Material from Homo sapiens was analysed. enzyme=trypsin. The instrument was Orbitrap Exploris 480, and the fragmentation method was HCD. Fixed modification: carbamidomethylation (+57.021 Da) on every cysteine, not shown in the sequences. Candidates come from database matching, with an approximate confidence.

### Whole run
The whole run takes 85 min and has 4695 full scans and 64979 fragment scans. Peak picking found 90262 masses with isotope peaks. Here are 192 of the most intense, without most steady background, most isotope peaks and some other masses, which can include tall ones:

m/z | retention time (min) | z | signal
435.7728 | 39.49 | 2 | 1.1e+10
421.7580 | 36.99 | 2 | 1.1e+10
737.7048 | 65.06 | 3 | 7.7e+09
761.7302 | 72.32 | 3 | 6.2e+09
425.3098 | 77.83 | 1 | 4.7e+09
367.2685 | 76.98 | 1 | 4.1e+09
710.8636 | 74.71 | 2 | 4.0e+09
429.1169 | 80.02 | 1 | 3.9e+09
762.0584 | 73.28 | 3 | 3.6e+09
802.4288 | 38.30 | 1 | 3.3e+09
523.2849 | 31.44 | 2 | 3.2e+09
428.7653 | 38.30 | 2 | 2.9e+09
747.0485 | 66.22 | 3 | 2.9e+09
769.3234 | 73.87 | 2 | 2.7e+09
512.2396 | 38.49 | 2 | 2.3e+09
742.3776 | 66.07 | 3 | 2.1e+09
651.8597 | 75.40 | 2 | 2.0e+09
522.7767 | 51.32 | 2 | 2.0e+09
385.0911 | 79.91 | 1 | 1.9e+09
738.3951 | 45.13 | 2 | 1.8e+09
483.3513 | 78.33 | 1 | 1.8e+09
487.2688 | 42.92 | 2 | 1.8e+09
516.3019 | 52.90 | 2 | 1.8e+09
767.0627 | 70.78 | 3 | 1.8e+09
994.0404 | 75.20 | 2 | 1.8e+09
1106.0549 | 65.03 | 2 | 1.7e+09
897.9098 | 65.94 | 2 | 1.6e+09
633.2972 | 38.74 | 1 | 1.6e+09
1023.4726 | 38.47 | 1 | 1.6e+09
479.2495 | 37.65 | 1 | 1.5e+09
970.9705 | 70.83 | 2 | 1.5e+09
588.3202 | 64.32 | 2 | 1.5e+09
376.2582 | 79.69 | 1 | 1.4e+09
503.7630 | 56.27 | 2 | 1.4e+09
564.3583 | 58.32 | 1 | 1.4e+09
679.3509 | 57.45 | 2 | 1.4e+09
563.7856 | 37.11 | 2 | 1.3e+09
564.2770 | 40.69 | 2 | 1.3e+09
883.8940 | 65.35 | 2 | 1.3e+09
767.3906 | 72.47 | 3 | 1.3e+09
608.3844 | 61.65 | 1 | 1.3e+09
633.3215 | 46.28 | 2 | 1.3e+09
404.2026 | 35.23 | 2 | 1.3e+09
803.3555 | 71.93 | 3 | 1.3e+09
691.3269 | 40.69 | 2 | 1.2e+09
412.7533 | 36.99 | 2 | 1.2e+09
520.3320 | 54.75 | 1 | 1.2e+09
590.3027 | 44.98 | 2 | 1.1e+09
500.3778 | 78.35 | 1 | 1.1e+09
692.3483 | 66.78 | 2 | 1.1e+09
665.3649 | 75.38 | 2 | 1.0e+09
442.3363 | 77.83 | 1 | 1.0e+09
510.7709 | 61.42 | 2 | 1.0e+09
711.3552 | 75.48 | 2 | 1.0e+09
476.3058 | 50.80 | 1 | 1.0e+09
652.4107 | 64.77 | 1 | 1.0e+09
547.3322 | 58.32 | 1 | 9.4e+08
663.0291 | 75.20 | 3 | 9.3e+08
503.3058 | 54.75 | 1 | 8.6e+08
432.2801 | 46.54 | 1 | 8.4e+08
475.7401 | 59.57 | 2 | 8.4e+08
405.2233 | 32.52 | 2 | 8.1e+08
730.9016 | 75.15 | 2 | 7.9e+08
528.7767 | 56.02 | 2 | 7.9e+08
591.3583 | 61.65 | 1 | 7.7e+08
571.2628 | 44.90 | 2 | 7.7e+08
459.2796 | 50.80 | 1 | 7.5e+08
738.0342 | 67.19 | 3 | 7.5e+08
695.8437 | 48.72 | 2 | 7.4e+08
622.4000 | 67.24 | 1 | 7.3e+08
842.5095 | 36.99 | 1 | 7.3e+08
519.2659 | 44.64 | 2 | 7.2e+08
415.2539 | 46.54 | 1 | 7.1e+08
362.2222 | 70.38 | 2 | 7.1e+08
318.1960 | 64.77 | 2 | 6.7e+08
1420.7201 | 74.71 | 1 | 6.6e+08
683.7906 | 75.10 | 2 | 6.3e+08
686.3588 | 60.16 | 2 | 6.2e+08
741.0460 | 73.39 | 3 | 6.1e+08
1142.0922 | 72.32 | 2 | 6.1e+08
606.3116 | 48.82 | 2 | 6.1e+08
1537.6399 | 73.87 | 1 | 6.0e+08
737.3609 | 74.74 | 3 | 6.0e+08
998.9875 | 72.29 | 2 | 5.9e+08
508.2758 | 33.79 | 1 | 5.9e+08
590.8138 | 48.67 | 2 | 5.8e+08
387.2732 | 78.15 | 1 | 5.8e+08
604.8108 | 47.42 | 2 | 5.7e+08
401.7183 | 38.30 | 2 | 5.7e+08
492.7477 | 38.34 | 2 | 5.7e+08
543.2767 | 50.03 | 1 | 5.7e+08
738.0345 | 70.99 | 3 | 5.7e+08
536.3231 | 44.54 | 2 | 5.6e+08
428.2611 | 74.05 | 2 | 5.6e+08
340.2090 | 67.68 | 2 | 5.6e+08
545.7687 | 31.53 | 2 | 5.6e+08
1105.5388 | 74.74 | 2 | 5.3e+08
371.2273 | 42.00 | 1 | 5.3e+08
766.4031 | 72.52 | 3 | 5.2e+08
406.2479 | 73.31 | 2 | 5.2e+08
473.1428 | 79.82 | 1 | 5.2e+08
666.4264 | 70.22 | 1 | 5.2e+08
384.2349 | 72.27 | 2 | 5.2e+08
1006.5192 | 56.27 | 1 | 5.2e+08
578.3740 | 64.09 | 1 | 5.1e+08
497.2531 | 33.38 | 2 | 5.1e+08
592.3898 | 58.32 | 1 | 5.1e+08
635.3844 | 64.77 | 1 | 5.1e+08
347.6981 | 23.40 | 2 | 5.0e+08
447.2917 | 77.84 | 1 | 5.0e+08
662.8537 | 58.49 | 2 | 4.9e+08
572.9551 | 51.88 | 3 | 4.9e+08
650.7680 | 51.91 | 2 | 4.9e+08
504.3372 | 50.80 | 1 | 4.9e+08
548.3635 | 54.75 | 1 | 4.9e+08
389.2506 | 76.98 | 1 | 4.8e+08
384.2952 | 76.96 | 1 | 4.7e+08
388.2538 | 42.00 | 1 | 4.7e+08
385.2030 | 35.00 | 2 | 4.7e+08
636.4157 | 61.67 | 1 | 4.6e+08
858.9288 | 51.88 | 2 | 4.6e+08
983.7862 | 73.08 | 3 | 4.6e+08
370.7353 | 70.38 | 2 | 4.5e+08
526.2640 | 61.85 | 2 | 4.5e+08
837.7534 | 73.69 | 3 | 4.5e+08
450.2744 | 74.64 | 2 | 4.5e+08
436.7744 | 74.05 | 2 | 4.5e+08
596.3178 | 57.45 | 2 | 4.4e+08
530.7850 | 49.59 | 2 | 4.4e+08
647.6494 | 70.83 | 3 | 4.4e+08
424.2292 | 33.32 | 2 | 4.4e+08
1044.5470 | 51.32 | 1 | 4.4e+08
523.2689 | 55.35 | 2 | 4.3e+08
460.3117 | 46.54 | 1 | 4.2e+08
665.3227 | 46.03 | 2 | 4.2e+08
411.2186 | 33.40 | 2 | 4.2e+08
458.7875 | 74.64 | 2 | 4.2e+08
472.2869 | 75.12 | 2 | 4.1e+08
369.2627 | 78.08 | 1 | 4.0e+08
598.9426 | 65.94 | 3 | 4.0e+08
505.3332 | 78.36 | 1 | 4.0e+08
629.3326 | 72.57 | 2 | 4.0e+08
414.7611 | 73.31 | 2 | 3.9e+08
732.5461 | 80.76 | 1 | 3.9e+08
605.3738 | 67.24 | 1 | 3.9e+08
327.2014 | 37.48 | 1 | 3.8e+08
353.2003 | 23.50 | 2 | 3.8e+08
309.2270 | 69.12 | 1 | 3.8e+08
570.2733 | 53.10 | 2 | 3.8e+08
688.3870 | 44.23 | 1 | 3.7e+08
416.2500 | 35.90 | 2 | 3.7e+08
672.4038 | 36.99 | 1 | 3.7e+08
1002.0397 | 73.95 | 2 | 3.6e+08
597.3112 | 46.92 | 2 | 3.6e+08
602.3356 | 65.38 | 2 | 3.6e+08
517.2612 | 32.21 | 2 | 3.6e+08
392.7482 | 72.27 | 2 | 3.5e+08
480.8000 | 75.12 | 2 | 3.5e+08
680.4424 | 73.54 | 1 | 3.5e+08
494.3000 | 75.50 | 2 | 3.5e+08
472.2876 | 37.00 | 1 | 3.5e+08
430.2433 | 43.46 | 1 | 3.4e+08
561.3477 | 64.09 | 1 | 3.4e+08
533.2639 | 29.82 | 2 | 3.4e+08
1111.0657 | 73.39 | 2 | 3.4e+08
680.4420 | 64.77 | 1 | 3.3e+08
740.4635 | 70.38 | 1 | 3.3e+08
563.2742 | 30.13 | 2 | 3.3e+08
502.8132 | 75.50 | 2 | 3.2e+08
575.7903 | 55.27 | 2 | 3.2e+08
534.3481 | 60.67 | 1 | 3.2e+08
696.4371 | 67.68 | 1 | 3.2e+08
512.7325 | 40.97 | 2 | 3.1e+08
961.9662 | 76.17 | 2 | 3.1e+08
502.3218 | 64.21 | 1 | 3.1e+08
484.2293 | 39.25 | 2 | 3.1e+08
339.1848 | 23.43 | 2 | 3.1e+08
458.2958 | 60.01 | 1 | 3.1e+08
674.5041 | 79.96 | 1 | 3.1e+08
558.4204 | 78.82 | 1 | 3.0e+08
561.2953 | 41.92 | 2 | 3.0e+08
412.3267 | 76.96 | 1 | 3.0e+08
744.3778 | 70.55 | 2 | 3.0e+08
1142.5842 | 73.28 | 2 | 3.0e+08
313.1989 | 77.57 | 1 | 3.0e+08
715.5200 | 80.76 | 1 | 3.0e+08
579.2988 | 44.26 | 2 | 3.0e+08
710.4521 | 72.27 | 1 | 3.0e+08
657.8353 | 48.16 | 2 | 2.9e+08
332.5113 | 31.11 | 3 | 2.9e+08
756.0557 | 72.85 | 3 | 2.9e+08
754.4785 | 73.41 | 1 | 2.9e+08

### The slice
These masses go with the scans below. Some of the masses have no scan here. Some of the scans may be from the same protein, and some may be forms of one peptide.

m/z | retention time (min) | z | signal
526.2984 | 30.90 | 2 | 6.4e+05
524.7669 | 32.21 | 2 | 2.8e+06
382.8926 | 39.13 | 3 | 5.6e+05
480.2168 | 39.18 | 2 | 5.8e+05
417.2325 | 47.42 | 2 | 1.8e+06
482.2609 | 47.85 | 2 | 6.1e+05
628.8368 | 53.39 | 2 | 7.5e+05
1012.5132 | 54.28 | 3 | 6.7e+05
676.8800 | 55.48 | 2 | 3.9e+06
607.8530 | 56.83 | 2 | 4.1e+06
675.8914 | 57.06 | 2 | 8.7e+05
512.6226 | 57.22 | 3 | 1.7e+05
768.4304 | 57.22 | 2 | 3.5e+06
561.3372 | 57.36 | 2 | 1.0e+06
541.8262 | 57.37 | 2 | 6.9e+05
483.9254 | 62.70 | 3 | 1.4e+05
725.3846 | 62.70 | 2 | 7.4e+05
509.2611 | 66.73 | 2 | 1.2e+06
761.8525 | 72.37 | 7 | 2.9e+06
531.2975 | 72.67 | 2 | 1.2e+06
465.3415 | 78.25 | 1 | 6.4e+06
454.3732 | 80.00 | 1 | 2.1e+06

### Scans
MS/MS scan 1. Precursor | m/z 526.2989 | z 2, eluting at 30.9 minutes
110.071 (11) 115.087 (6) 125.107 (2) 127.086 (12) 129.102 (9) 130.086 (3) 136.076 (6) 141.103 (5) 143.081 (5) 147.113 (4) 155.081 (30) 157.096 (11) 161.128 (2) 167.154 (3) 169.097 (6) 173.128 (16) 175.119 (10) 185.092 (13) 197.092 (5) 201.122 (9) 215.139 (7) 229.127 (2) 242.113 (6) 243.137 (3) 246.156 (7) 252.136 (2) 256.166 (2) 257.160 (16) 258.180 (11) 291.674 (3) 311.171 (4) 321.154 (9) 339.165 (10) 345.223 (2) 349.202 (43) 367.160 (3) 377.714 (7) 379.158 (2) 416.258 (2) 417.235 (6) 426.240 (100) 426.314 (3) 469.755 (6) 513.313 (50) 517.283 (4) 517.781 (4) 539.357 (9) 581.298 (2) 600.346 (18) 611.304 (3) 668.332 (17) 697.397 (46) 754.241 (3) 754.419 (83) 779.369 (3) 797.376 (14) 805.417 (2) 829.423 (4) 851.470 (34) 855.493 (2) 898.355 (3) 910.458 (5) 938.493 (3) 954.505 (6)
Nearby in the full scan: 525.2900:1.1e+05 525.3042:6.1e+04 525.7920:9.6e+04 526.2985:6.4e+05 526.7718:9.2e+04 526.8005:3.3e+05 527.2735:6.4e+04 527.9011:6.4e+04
Fragment ions:
175.119,y1
246.156,y2
345.223,y3
416.258,y4
513.313,y5
257.160,y5(2+)
600.346,y6
697.397,y7
349.202,y7(2+)
754.419,y8
377.714,y8(2+)
851.470,y9
426.240,y9(2+)
469.755,y10(2+)
201.122,b2
229.127,y2-NH3
291.674,y6-H2O(2+)
417.235,y9-H2O(2+)
173.128,a2
517.781,precursor-NH3(2+)
127.086,internal PG-CO
141.103,internal PA-CO
155.081,internal PG
157.096,internal SP-CO
169.097,internal PA
185.092,internal SP
242.113,internal SPG
252.136,internal PGP
339.165,internal SPGP
Best hit: LSPGPSPAVAR
Confidence: near certain
From: 11-beta-hydroxysteroid dehydrogenase type 2 (HSD11B2, P80365)

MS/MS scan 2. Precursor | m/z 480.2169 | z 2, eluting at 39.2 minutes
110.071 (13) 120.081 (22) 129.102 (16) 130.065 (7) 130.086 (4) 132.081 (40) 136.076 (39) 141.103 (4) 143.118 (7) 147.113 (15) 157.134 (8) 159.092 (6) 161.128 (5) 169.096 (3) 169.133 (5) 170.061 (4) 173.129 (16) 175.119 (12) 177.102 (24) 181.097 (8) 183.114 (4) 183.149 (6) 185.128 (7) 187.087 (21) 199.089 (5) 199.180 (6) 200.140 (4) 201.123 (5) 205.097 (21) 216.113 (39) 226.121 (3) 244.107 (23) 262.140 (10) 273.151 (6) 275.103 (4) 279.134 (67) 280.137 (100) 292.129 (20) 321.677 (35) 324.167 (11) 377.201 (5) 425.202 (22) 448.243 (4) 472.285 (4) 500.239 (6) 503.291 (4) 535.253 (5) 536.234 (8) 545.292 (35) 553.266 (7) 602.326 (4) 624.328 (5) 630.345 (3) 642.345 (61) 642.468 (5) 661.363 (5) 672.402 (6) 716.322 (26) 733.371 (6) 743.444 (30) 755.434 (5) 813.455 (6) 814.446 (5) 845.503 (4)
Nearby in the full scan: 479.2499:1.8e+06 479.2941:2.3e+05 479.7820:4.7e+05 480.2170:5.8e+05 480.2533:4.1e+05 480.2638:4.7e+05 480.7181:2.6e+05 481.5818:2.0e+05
Fragment ions:
147.113,y1
262.140,y2
425.202,y3
553.266,y4
716.322,y5
244.107,b2
129.102,y1-H2O
130.086,y1-NH3
535.253,y4-H2O
536.234,y4-NH3
216.113,a2
136.076,immonium Y
159.092,immonium W
Best hit: GWYQYDK
Confidence: near certain
From: Peroxisomal bifunctional enzyme (EHHADH, Q08426)

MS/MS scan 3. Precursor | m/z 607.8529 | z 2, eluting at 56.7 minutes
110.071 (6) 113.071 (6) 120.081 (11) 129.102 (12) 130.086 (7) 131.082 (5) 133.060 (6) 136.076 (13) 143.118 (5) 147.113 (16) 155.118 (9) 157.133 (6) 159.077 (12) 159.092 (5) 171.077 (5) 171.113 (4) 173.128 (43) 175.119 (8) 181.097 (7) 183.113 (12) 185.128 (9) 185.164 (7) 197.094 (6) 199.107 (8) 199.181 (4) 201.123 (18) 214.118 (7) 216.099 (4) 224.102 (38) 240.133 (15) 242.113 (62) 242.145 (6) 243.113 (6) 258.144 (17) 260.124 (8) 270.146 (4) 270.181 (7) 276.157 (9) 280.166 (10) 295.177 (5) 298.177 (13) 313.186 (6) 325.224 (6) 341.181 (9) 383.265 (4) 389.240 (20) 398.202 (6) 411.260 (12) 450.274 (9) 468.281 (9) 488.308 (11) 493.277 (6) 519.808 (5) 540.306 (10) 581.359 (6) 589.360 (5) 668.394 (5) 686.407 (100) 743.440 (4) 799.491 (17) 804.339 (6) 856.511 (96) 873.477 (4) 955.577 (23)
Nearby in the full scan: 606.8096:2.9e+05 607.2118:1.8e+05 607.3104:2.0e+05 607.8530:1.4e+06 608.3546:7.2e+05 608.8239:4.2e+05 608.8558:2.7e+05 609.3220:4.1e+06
Fragment ions:
147.113,y1
276.157,y2
389.240,y3
488.308,y4
589.360,y5
686.407,y6
799.491,y7
856.511,y8
955.577,y9
159.077,b2
260.124,b3
129.102,y1-H2O
130.086,y1-NH3
258.144,y2-H2O
668.394,y6-H2O
519.808,y10-H2O(2+)
242.113,b3-H2O
341.181,b4-H2O
398.202,b5-H2O
131.082,a2
143.118,internal GL-CO
171.113,internal GL
173.128,internal TV-CO
181.097,internal PT-H2O
183.113,internal TV-H2O
199.107,internal PT
201.123,internal TV
270.181,internal VGL
280.166,internal PTV-H2O
298.177,internal PTV
411.260,internal LPTV
540.306,internal PTVLE
Best hit: ASTVGLPTVLEK
Confidence: near certain
From: Peroxisomal bifunctional enzyme (EHHADH, Q08426)

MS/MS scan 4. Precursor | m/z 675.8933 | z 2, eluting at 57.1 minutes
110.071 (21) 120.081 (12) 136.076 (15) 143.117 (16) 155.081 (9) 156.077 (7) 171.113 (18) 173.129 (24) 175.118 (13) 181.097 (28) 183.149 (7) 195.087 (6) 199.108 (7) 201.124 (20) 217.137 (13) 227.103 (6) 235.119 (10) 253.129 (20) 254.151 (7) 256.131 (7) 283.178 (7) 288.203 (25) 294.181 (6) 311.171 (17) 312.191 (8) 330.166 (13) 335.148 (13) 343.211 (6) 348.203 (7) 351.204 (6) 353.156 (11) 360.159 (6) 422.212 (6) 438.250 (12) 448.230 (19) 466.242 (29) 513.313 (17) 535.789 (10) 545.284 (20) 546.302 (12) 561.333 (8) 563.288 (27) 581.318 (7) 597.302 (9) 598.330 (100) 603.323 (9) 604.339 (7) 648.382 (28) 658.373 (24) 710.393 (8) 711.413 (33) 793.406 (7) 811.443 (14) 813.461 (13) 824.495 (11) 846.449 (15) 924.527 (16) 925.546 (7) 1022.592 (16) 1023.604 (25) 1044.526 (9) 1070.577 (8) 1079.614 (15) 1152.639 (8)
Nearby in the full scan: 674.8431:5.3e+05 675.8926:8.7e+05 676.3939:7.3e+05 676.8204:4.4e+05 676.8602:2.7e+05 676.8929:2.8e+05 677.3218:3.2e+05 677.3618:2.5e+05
Fragment ions:
175.118,y1
343.211,y3
598.330,y6
711.413,y7
824.495,y8
925.546,y9
1022.592,y10
1079.614,y11
171.113,b2
254.151,b3-H2O
311.171,b4-H2O
143.117,a2
256.131,internal TGP
294.181,internal PTL-H2O
312.191,internal PTL
Best hit: GLTGPTLLPGTPAR
Confidence: near certain
From: Peroxisomal bifunctional enzyme (EHHADH, Q08426)

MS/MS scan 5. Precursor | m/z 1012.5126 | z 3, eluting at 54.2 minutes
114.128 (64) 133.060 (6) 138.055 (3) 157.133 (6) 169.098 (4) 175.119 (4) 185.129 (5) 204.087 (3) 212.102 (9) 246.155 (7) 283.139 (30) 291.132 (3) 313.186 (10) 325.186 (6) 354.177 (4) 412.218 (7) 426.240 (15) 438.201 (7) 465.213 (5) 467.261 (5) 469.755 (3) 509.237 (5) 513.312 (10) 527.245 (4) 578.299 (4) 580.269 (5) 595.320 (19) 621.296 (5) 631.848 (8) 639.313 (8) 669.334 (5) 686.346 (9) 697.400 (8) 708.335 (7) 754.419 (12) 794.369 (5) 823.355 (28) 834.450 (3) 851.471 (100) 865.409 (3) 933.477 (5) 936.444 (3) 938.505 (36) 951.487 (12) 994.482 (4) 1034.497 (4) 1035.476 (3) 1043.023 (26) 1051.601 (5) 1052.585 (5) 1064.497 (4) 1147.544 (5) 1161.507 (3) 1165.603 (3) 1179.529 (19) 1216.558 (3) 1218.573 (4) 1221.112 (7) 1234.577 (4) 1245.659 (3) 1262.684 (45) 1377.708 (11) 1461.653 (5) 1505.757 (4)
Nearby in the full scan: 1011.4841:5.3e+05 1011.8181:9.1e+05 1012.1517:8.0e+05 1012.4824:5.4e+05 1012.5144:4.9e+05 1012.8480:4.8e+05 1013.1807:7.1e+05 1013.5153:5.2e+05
Against scan 1, the neutral mass is about 1983.93 Da heavier. Recurring here: that scan's y1, y2, y5, y7, y8, y9, y9(2+) and y10(2+).
Fragment ions:
175.119,y1
246.155,y2
513.312,y5
697.400,y7
754.419,y8
851.471,y9
426.240,y9(2+)
938.505,y10
469.755,y10(2+)
1051.601,y11
1262.684,y13
631.848,y13(2+)
1377.708,y14
1505.757,y15
994.482,y20(2+)
1043.023,y21(2+)
1221.112,y25(2+)
185.129,b2
313.186,b3
467.261,b5
595.320,b6
951.487,b10
834.450,y9-NH3
1245.659,y13-NH3
1034.497,y21-NH3(2+)
578.299,b6-NH3
933.477,b10-H2O
157.133,a2
169.098,internal PA
212.102,internal PN
283.139,internal QPG
325.186,internal PNL
412.218,internal PNLS
438.201,internal PPQD
509.237,internal PPQDA
580.269,internal PPQDAA
Best hit: ALQPGQPGTTPPQDAAQDPNLSPGPSPAVAR
Confidence: near certain
From: 11-beta-hydroxysteroid dehydrogenase type 2 (HSD11B2, P80365)

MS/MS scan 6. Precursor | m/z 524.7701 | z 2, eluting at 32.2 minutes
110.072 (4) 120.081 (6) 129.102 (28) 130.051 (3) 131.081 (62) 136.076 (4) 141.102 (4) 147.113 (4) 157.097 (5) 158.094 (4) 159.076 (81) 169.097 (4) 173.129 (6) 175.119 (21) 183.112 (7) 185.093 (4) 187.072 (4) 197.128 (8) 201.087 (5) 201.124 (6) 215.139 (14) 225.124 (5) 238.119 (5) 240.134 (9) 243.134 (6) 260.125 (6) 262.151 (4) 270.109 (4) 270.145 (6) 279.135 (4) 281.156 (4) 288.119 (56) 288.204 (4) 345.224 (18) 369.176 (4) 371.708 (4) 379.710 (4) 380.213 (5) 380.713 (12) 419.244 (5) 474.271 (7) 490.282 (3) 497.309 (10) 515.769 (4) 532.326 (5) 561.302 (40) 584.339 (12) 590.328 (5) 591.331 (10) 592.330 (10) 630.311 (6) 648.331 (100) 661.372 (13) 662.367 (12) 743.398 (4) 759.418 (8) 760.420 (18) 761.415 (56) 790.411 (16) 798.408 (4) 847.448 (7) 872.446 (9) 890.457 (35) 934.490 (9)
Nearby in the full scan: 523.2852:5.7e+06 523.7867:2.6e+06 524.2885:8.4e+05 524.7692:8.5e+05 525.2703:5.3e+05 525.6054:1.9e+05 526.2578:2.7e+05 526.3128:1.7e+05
Fragment ions:
147.113,y1
561.302,y5
281.156,y5(2+)
648.331,y6
761.415,y7
890.457,y8
159.076,b2
288.119,b3
129.102,y1-H2O
743.398,y7-H2O
872.446,y8-H2O
270.109,b3-H2O
131.081,a2
260.125,a3
515.769,precursor-H2O(2+)
173.129,internal IS-CO
183.112,internal IS-H2O
187.072,internal GE
201.087,internal SP[Oxidation]
201.124,internal IS
215.139,internal EI-CO
225.124,internal EI-H2O
243.134,internal EI
Best hit: TGEISP[Oxidation]GMIK
Confidence: likely
Other possibilities: TGEISPGM[Oxidation]IK (long shot)
The doubt is over which residue is modified.
From: Triosephosphate isomerase (TPI1, P60174)

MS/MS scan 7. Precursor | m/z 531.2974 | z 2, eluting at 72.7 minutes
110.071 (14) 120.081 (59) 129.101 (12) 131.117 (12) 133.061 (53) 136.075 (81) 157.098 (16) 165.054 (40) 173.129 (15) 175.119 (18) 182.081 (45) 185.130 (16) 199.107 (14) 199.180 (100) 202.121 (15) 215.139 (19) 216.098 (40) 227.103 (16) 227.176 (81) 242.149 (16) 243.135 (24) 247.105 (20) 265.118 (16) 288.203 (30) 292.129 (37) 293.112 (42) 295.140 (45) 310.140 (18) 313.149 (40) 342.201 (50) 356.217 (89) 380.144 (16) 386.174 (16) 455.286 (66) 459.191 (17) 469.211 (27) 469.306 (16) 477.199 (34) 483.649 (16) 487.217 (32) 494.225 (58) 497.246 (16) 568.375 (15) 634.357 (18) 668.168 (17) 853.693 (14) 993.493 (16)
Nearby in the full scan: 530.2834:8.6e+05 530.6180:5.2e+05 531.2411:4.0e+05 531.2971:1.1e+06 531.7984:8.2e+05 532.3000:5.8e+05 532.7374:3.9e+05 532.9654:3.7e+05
Fragment ions:
182.081,y1
310.140,y2
494.225,y4
227.176,b2
356.217,b3
455.286,b4
568.375,b5
292.129,y2-H2O
293.112,y2-NH3
380.144,y3-NH3
477.199,y4-NH3
199.180,a2
215.139,internal LE-CO
216.098,internal SQ
243.135,internal LE
295.140,internal PSQ-H2O
313.149,internal PSQ
342.201,internal LEV
136.075,immonium Y
Best hit: LLEVIPSQY
Confidence: near certain
From: Peroxisomal bifunctional enzyme (EHHADH, Q08426)

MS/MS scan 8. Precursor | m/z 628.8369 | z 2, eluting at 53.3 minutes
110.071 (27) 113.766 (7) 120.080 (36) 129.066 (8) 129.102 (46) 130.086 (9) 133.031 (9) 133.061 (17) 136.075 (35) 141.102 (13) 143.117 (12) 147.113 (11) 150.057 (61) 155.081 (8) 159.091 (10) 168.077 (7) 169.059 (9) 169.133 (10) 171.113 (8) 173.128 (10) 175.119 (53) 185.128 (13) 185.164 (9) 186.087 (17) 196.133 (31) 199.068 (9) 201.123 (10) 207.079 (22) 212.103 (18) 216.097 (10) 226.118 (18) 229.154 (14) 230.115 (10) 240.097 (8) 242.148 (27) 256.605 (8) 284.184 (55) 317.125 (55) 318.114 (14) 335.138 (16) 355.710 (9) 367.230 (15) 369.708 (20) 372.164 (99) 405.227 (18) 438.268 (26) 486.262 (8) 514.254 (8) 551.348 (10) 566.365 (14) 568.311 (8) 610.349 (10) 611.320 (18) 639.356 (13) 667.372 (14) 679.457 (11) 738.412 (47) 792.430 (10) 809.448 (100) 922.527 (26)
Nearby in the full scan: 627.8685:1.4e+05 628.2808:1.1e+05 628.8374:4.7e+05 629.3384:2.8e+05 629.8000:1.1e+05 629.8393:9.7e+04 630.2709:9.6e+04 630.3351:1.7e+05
Fragment ions:
150.057,y1
207.079,y2
335.138,y3
568.311,b5
667.372,b6
738.412,b7
369.708,b7(2+)
809.448,b8
405.227,b8(2+)
922.527,b9
317.125,y3-H2O
318.114,y3-NH3
792.430,b8-NH3
216.097,a2
242.148,internal VAA
367.230,internal PVVA
438.268,internal PVVAA
551.348,internal PVVAAI
Best hit: NEKPVVAAIQGM
Confidence: near certain
From: Peroxisomal bifunctional enzyme (EHHADH, Q08426)

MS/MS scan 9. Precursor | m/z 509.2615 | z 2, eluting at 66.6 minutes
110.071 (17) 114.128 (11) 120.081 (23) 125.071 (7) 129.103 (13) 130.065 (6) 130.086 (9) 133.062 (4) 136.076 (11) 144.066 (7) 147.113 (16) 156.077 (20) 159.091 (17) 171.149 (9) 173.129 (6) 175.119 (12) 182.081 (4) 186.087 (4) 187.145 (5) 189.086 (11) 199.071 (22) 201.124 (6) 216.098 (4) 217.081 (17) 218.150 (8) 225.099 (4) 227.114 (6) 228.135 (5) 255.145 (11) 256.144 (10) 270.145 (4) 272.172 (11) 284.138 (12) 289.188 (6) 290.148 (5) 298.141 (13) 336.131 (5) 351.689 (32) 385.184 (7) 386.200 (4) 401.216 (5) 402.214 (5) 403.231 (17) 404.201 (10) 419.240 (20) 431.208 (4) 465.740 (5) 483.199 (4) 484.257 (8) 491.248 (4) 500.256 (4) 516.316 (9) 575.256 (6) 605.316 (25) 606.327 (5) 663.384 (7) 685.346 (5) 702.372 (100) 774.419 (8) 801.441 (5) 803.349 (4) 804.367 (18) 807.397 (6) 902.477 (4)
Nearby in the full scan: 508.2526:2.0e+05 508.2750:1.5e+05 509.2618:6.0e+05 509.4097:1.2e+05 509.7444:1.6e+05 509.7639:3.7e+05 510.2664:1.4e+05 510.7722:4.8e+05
Fragment ions:
175.119,y1
272.172,y2
419.240,y3
605.316,y4
702.372,y5
351.689,y5(2+)
801.441,y6
217.081,b2
255.145,y2-NH3
402.214,y3-NH3
685.346,y5-NH3
199.071,b2-H2O
298.141,b3-H2O
189.086,a2
500.256,precursor-H2O(2+)
173.129,internal TV-CO
201.124,internal TV
256.144,internal PW-CO
284.138,internal PW
431.208,internal PWF
484.257,internal TVPW
120.081,immonium F
159.091,immonium W
Best hit: DTVPWFPR
Confidence: near certain
From: Phenylalanine-4-hydroxylase (PAH, P00439)

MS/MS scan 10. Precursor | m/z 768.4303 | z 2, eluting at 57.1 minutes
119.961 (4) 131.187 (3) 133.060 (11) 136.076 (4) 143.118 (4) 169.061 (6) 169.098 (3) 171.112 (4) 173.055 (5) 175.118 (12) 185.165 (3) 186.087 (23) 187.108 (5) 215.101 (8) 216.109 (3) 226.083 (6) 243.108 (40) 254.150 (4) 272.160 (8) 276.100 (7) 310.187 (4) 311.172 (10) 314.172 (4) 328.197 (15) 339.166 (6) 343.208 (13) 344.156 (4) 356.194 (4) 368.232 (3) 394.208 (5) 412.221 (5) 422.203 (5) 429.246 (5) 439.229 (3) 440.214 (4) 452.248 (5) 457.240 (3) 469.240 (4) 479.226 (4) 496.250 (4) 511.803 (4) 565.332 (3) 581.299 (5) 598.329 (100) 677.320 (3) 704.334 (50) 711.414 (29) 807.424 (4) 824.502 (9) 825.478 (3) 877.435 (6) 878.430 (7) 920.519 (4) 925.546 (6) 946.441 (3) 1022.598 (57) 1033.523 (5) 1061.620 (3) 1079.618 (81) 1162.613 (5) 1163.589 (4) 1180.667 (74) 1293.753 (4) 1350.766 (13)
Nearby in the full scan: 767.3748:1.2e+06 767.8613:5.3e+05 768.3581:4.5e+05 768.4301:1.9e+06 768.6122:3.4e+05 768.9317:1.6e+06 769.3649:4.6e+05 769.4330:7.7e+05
Against scan 4, the neutral mass is about 185.07 Da heavier. Recurring here: scan 4's y1, y3, y6, y7, y8, y9, y10 and y11. Shifted by that mass: scan 4's b2 to 356.194 (b4 here).
Fragment ions:
175.118,y1
343.208,y3
598.329,y6
711.414,y7
824.502,y8
925.546,y9
1022.598,y10
511.803,y10(2+)
1079.618,y11
1180.667,y12
1293.753,y13
1350.766,y14
186.087,b2
243.108,b3
356.194,b4
457.240,b5
581.299,y6-NH3
169.061,b2-NH3
226.083,b3-NH3
339.166,b4-NH3
439.229,b5-H2O
440.214,b5-NH3
496.250,b6-H2O
920.519,b10-H2O
328.197,a4
429.246,a5
143.118,internal GL-CO
169.098,internal PA
171.112,internal GL
254.150,internal GLT-H2O
272.160,internal GLT
Best hit: GQGLTGPTLLPGTPAR
Confidence: near certain
From: Peroxisomal bifunctional enzyme (EHHADH, Q08426)

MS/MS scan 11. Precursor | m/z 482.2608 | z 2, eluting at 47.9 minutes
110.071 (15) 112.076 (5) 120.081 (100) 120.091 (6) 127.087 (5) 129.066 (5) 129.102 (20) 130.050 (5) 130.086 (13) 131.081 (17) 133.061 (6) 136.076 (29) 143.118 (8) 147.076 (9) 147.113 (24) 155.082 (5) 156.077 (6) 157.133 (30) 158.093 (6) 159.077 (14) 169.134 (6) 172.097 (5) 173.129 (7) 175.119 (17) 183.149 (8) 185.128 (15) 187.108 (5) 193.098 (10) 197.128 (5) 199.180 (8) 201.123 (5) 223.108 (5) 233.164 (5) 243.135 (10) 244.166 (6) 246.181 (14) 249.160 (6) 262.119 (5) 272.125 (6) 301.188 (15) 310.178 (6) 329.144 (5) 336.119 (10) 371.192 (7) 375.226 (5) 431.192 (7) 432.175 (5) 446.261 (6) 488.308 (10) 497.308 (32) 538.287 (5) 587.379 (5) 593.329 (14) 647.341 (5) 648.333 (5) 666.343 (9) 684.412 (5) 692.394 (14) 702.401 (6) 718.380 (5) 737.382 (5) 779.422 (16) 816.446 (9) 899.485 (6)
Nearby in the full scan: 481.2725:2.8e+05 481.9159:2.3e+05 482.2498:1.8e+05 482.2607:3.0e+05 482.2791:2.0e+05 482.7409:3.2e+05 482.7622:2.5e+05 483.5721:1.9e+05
Fragment ions:
147.113,y1
246.181,y2
375.226,y3
488.308,y4
587.379,y5
702.401,y6
816.446,y7
262.119,b2
129.102,y1-H2O
130.086,y1-NH3
329.144,internal NDV
120.081,immonium F
Best hit: FNDVLEVK
Confidence: near certain
From: Inward rectifier potassium channel 16 (KCNJ16, Q9NPI9)

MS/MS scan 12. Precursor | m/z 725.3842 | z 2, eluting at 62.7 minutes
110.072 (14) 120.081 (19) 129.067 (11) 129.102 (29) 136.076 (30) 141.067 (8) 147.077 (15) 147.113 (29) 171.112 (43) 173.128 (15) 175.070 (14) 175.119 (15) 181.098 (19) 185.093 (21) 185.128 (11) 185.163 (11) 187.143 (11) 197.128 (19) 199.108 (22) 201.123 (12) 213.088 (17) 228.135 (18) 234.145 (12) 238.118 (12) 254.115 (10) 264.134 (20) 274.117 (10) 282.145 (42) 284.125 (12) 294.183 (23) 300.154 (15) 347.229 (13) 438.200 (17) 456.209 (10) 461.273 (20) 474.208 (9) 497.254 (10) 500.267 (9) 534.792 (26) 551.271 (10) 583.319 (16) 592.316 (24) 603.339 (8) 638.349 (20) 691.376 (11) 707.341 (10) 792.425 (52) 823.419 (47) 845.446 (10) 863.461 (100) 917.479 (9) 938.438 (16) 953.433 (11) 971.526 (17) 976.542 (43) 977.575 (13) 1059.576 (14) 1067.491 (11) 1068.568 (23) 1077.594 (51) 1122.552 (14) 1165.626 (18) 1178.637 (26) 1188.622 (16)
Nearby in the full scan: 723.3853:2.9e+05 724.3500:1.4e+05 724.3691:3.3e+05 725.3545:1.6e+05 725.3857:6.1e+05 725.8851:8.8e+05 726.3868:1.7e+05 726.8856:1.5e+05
Fragment ions:
147.113,y1
234.145,y2
347.229,y3
461.273,y4
592.316,y5
691.376,y6
792.425,y7
863.461,y8
976.542,y9
1077.594,y10
1178.637,y11
638.349,y12(2+)
175.070,b2
129.102,y1-H2O
845.446,y8-H2O
1059.576,y10-H2O
254.115,b3-H2O
456.209,b5-H2O
147.077,a2
282.145,internal PTT-H2O
300.154,internal PTT
Best hit: SSPTTIATVMNLSK
Confidence: near certain
From: Peroxisomal bifunctional enzyme (EHHADH, Q08426)

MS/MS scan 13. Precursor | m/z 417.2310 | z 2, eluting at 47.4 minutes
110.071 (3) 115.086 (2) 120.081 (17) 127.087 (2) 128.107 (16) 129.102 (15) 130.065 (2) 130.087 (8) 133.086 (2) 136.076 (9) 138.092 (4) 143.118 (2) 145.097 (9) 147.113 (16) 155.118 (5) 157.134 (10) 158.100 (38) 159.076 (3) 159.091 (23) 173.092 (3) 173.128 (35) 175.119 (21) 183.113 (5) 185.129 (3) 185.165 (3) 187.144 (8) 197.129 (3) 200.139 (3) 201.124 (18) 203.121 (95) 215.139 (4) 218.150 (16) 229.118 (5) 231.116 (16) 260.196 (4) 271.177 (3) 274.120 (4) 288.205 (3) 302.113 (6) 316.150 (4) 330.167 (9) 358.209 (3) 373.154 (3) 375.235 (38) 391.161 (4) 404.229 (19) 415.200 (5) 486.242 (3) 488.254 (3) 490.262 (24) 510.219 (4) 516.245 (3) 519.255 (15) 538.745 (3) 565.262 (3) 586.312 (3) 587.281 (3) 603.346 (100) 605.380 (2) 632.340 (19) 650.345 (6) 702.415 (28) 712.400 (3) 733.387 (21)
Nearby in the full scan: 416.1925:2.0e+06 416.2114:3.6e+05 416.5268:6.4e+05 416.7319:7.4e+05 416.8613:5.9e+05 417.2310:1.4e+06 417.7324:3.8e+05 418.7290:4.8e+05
Fragment ions:
175.119,y1
288.205,y2
375.235,y3
490.262,y4
603.346,y5
702.415,y6
231.116,b2
271.177,y2-NH3
358.209,y3-NH3
203.121,a2
173.128,internal SL-CO
183.113,internal SL-H2O
201.124,internal SL
229.118,internal LD
316.150,internal LDS
Best hit: MVLDSLR
Confidence: near certain
From: Solute carrier family 35 member F6 (SLC35F6, Q8N357)

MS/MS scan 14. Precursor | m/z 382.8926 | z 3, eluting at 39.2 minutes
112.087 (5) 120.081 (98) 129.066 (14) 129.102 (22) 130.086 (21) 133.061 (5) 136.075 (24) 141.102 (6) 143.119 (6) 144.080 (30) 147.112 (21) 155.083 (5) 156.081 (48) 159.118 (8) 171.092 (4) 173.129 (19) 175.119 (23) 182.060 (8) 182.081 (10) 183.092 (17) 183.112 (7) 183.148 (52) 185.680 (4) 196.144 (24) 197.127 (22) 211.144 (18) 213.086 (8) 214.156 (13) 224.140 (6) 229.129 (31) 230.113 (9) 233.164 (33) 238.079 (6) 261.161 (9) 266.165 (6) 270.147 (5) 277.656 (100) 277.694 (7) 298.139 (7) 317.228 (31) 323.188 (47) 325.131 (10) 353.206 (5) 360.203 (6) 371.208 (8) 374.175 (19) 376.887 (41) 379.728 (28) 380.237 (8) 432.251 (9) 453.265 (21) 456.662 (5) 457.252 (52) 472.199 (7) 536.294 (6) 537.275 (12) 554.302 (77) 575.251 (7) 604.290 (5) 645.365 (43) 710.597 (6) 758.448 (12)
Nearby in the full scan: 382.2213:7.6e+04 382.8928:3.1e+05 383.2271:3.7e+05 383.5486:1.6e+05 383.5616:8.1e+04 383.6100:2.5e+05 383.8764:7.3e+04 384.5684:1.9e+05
Fragment ions:
175.119,y1
317.228,y2
159.118,y2(2+)
432.251,y3
266.165,y4(2+)
645.365,y6
323.188,y6(2+)
758.448,y7
379.728,y7(2+)
453.265,y8(2+)
224.140,b2-H2O
371.208,b3-H2O
214.156,a2
376.887,precursor-H2O(3+)
112.087,immonium R-NH3
120.081,immonium F
Best hit: QIFLGGVDK[Methyl]R
Confidence: very likely
From: ADP/ATP translocase 2 (SLC25A5, P05141)

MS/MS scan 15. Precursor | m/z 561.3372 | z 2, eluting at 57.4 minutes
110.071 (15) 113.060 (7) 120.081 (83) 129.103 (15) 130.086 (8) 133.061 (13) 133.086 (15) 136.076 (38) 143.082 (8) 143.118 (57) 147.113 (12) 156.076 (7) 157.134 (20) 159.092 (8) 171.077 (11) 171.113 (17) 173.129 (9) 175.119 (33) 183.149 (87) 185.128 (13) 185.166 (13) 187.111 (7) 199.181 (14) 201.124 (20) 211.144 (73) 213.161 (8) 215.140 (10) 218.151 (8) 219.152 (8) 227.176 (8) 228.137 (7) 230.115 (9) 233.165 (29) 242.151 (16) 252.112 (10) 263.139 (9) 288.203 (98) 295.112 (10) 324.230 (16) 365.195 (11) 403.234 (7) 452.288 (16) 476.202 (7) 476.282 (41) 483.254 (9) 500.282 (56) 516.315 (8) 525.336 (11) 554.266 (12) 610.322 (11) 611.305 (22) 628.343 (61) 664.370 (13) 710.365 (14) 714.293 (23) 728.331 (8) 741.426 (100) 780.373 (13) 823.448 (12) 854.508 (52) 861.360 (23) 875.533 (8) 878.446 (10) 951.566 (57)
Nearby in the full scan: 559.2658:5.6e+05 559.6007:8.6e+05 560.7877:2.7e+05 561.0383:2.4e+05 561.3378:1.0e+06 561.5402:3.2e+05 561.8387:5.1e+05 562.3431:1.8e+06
Fragment ions:
175.119,y1
288.203,y2
403.234,y3
500.282,y4
628.343,y5
741.426,y6
854.508,y7
951.566,y8
476.282,y8(2+)
171.113,b2
483.254,y4-NH3
610.322,y5-H2O
143.118,a2
183.149,internal PL-CO
199.181,internal LI-CO
211.144,internal PL
227.176,internal LI
242.151,internal IQ
324.230,internal PLI
452.288,internal PLIQ
664.370,internal PLIQPD
Best hit: AVPLIQPDLR
Confidence: near certain
From: WAS protein family homolog 2 (WASH2P, Q6VEQ5) (or a close relative)

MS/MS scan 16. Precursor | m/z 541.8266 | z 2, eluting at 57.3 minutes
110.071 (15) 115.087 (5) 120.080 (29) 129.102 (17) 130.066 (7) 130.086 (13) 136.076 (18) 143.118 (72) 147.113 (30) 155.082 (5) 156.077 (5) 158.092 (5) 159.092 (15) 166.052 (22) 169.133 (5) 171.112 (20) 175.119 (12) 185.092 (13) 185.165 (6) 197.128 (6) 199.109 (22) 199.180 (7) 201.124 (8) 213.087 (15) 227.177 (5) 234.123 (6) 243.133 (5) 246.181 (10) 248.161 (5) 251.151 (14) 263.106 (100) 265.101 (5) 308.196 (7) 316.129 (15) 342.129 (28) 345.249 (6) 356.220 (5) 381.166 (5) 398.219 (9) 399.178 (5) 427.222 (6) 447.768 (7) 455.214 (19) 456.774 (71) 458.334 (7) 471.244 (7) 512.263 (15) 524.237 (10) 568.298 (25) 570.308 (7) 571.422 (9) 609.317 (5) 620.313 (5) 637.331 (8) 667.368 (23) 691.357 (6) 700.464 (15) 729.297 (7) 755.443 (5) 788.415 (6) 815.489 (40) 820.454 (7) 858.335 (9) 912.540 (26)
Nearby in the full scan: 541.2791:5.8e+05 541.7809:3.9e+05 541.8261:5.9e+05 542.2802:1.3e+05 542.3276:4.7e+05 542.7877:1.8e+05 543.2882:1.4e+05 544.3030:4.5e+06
Fragment ions:
147.113,y1
246.181,y2
345.249,y3
458.334,y4
571.422,y5
700.464,y6
815.489,y7
912.540,y8
456.774,y8(2+)
171.112,b2
129.102,y1-H2O
130.086,y1-NH3
447.768,y8-H2O(2+)
143.118,a2
342.129,internal PDE
356.220,internal EIL
455.214,internal PDEI
471.244,internal DEIL
568.298,internal PDEIL
667.368,internal PDEILV
Best hit: AVPDEILVVK
Confidence: near certain
From: Acetyl-coenzyme A synthetase 2-like, mitochondrial (ACSS1, Q9NUB1)

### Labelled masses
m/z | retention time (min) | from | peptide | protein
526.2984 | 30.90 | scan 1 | LSPGPSPAVAR | HSD11B2
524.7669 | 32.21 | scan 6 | TGEISP[Oxidation]GMIK (site uncertain) | TPI1
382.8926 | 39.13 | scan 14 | QIFLGGVDK[Methyl]R | SLC25A5
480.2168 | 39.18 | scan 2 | GWYQYDK | EHHADH
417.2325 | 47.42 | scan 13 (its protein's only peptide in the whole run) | MVLDSLR | SLC35F6 (rests on one peptide)
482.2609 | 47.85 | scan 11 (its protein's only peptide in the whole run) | FNDVLEVK | KCNJ16 (rests on one peptide)
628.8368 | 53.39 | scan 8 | NEKPVVAAIQGM | EHHADH
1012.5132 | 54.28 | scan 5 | ALQPGQPGTTPPQDAAQDPNLSPGPSPAVAR | HSD11B2
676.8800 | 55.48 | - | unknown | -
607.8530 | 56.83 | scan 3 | ASTVGLPTVLEK | EHHADH
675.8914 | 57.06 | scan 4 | GLTGPTLLPGTPAR | EHHADH
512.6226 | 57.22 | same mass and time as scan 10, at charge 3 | GQGLTGPTLLPGTPAR | EHHADH
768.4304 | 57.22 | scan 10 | GQGLTGPTLLPGTPAR | EHHADH
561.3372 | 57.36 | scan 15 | AVPLIQPDLR | WASH2P (or a close relative)
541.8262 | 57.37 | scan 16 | AVPDEILVVK | ACSS1
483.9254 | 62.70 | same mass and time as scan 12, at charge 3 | SSPTTIATVMNLSK | EHHADH
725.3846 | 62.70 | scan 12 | SSPTTIATVMNLSK | EHHADH
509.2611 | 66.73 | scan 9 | DTVPWFPR | PAH
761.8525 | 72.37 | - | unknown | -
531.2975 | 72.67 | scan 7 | LLEVIPSQY | EHHADH
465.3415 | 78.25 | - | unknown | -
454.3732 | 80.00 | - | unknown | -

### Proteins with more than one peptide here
- Scans 1 and 5: 2 peptides of 11-beta-hydroxysteroid dehydrogenase type 2 (HSD11B2, P80365). These scans cover residues 375-405 of its 405 residues.
- Scans 2, 3, 4, 7, 8, 10 and 12: 7 peptides of Peroxisomal bifunctional enzyme (EHHADH, Q08426). These scans cover residues 86-97, 442-464, 536-551, 578-584 and 667-678 of its 723 residues.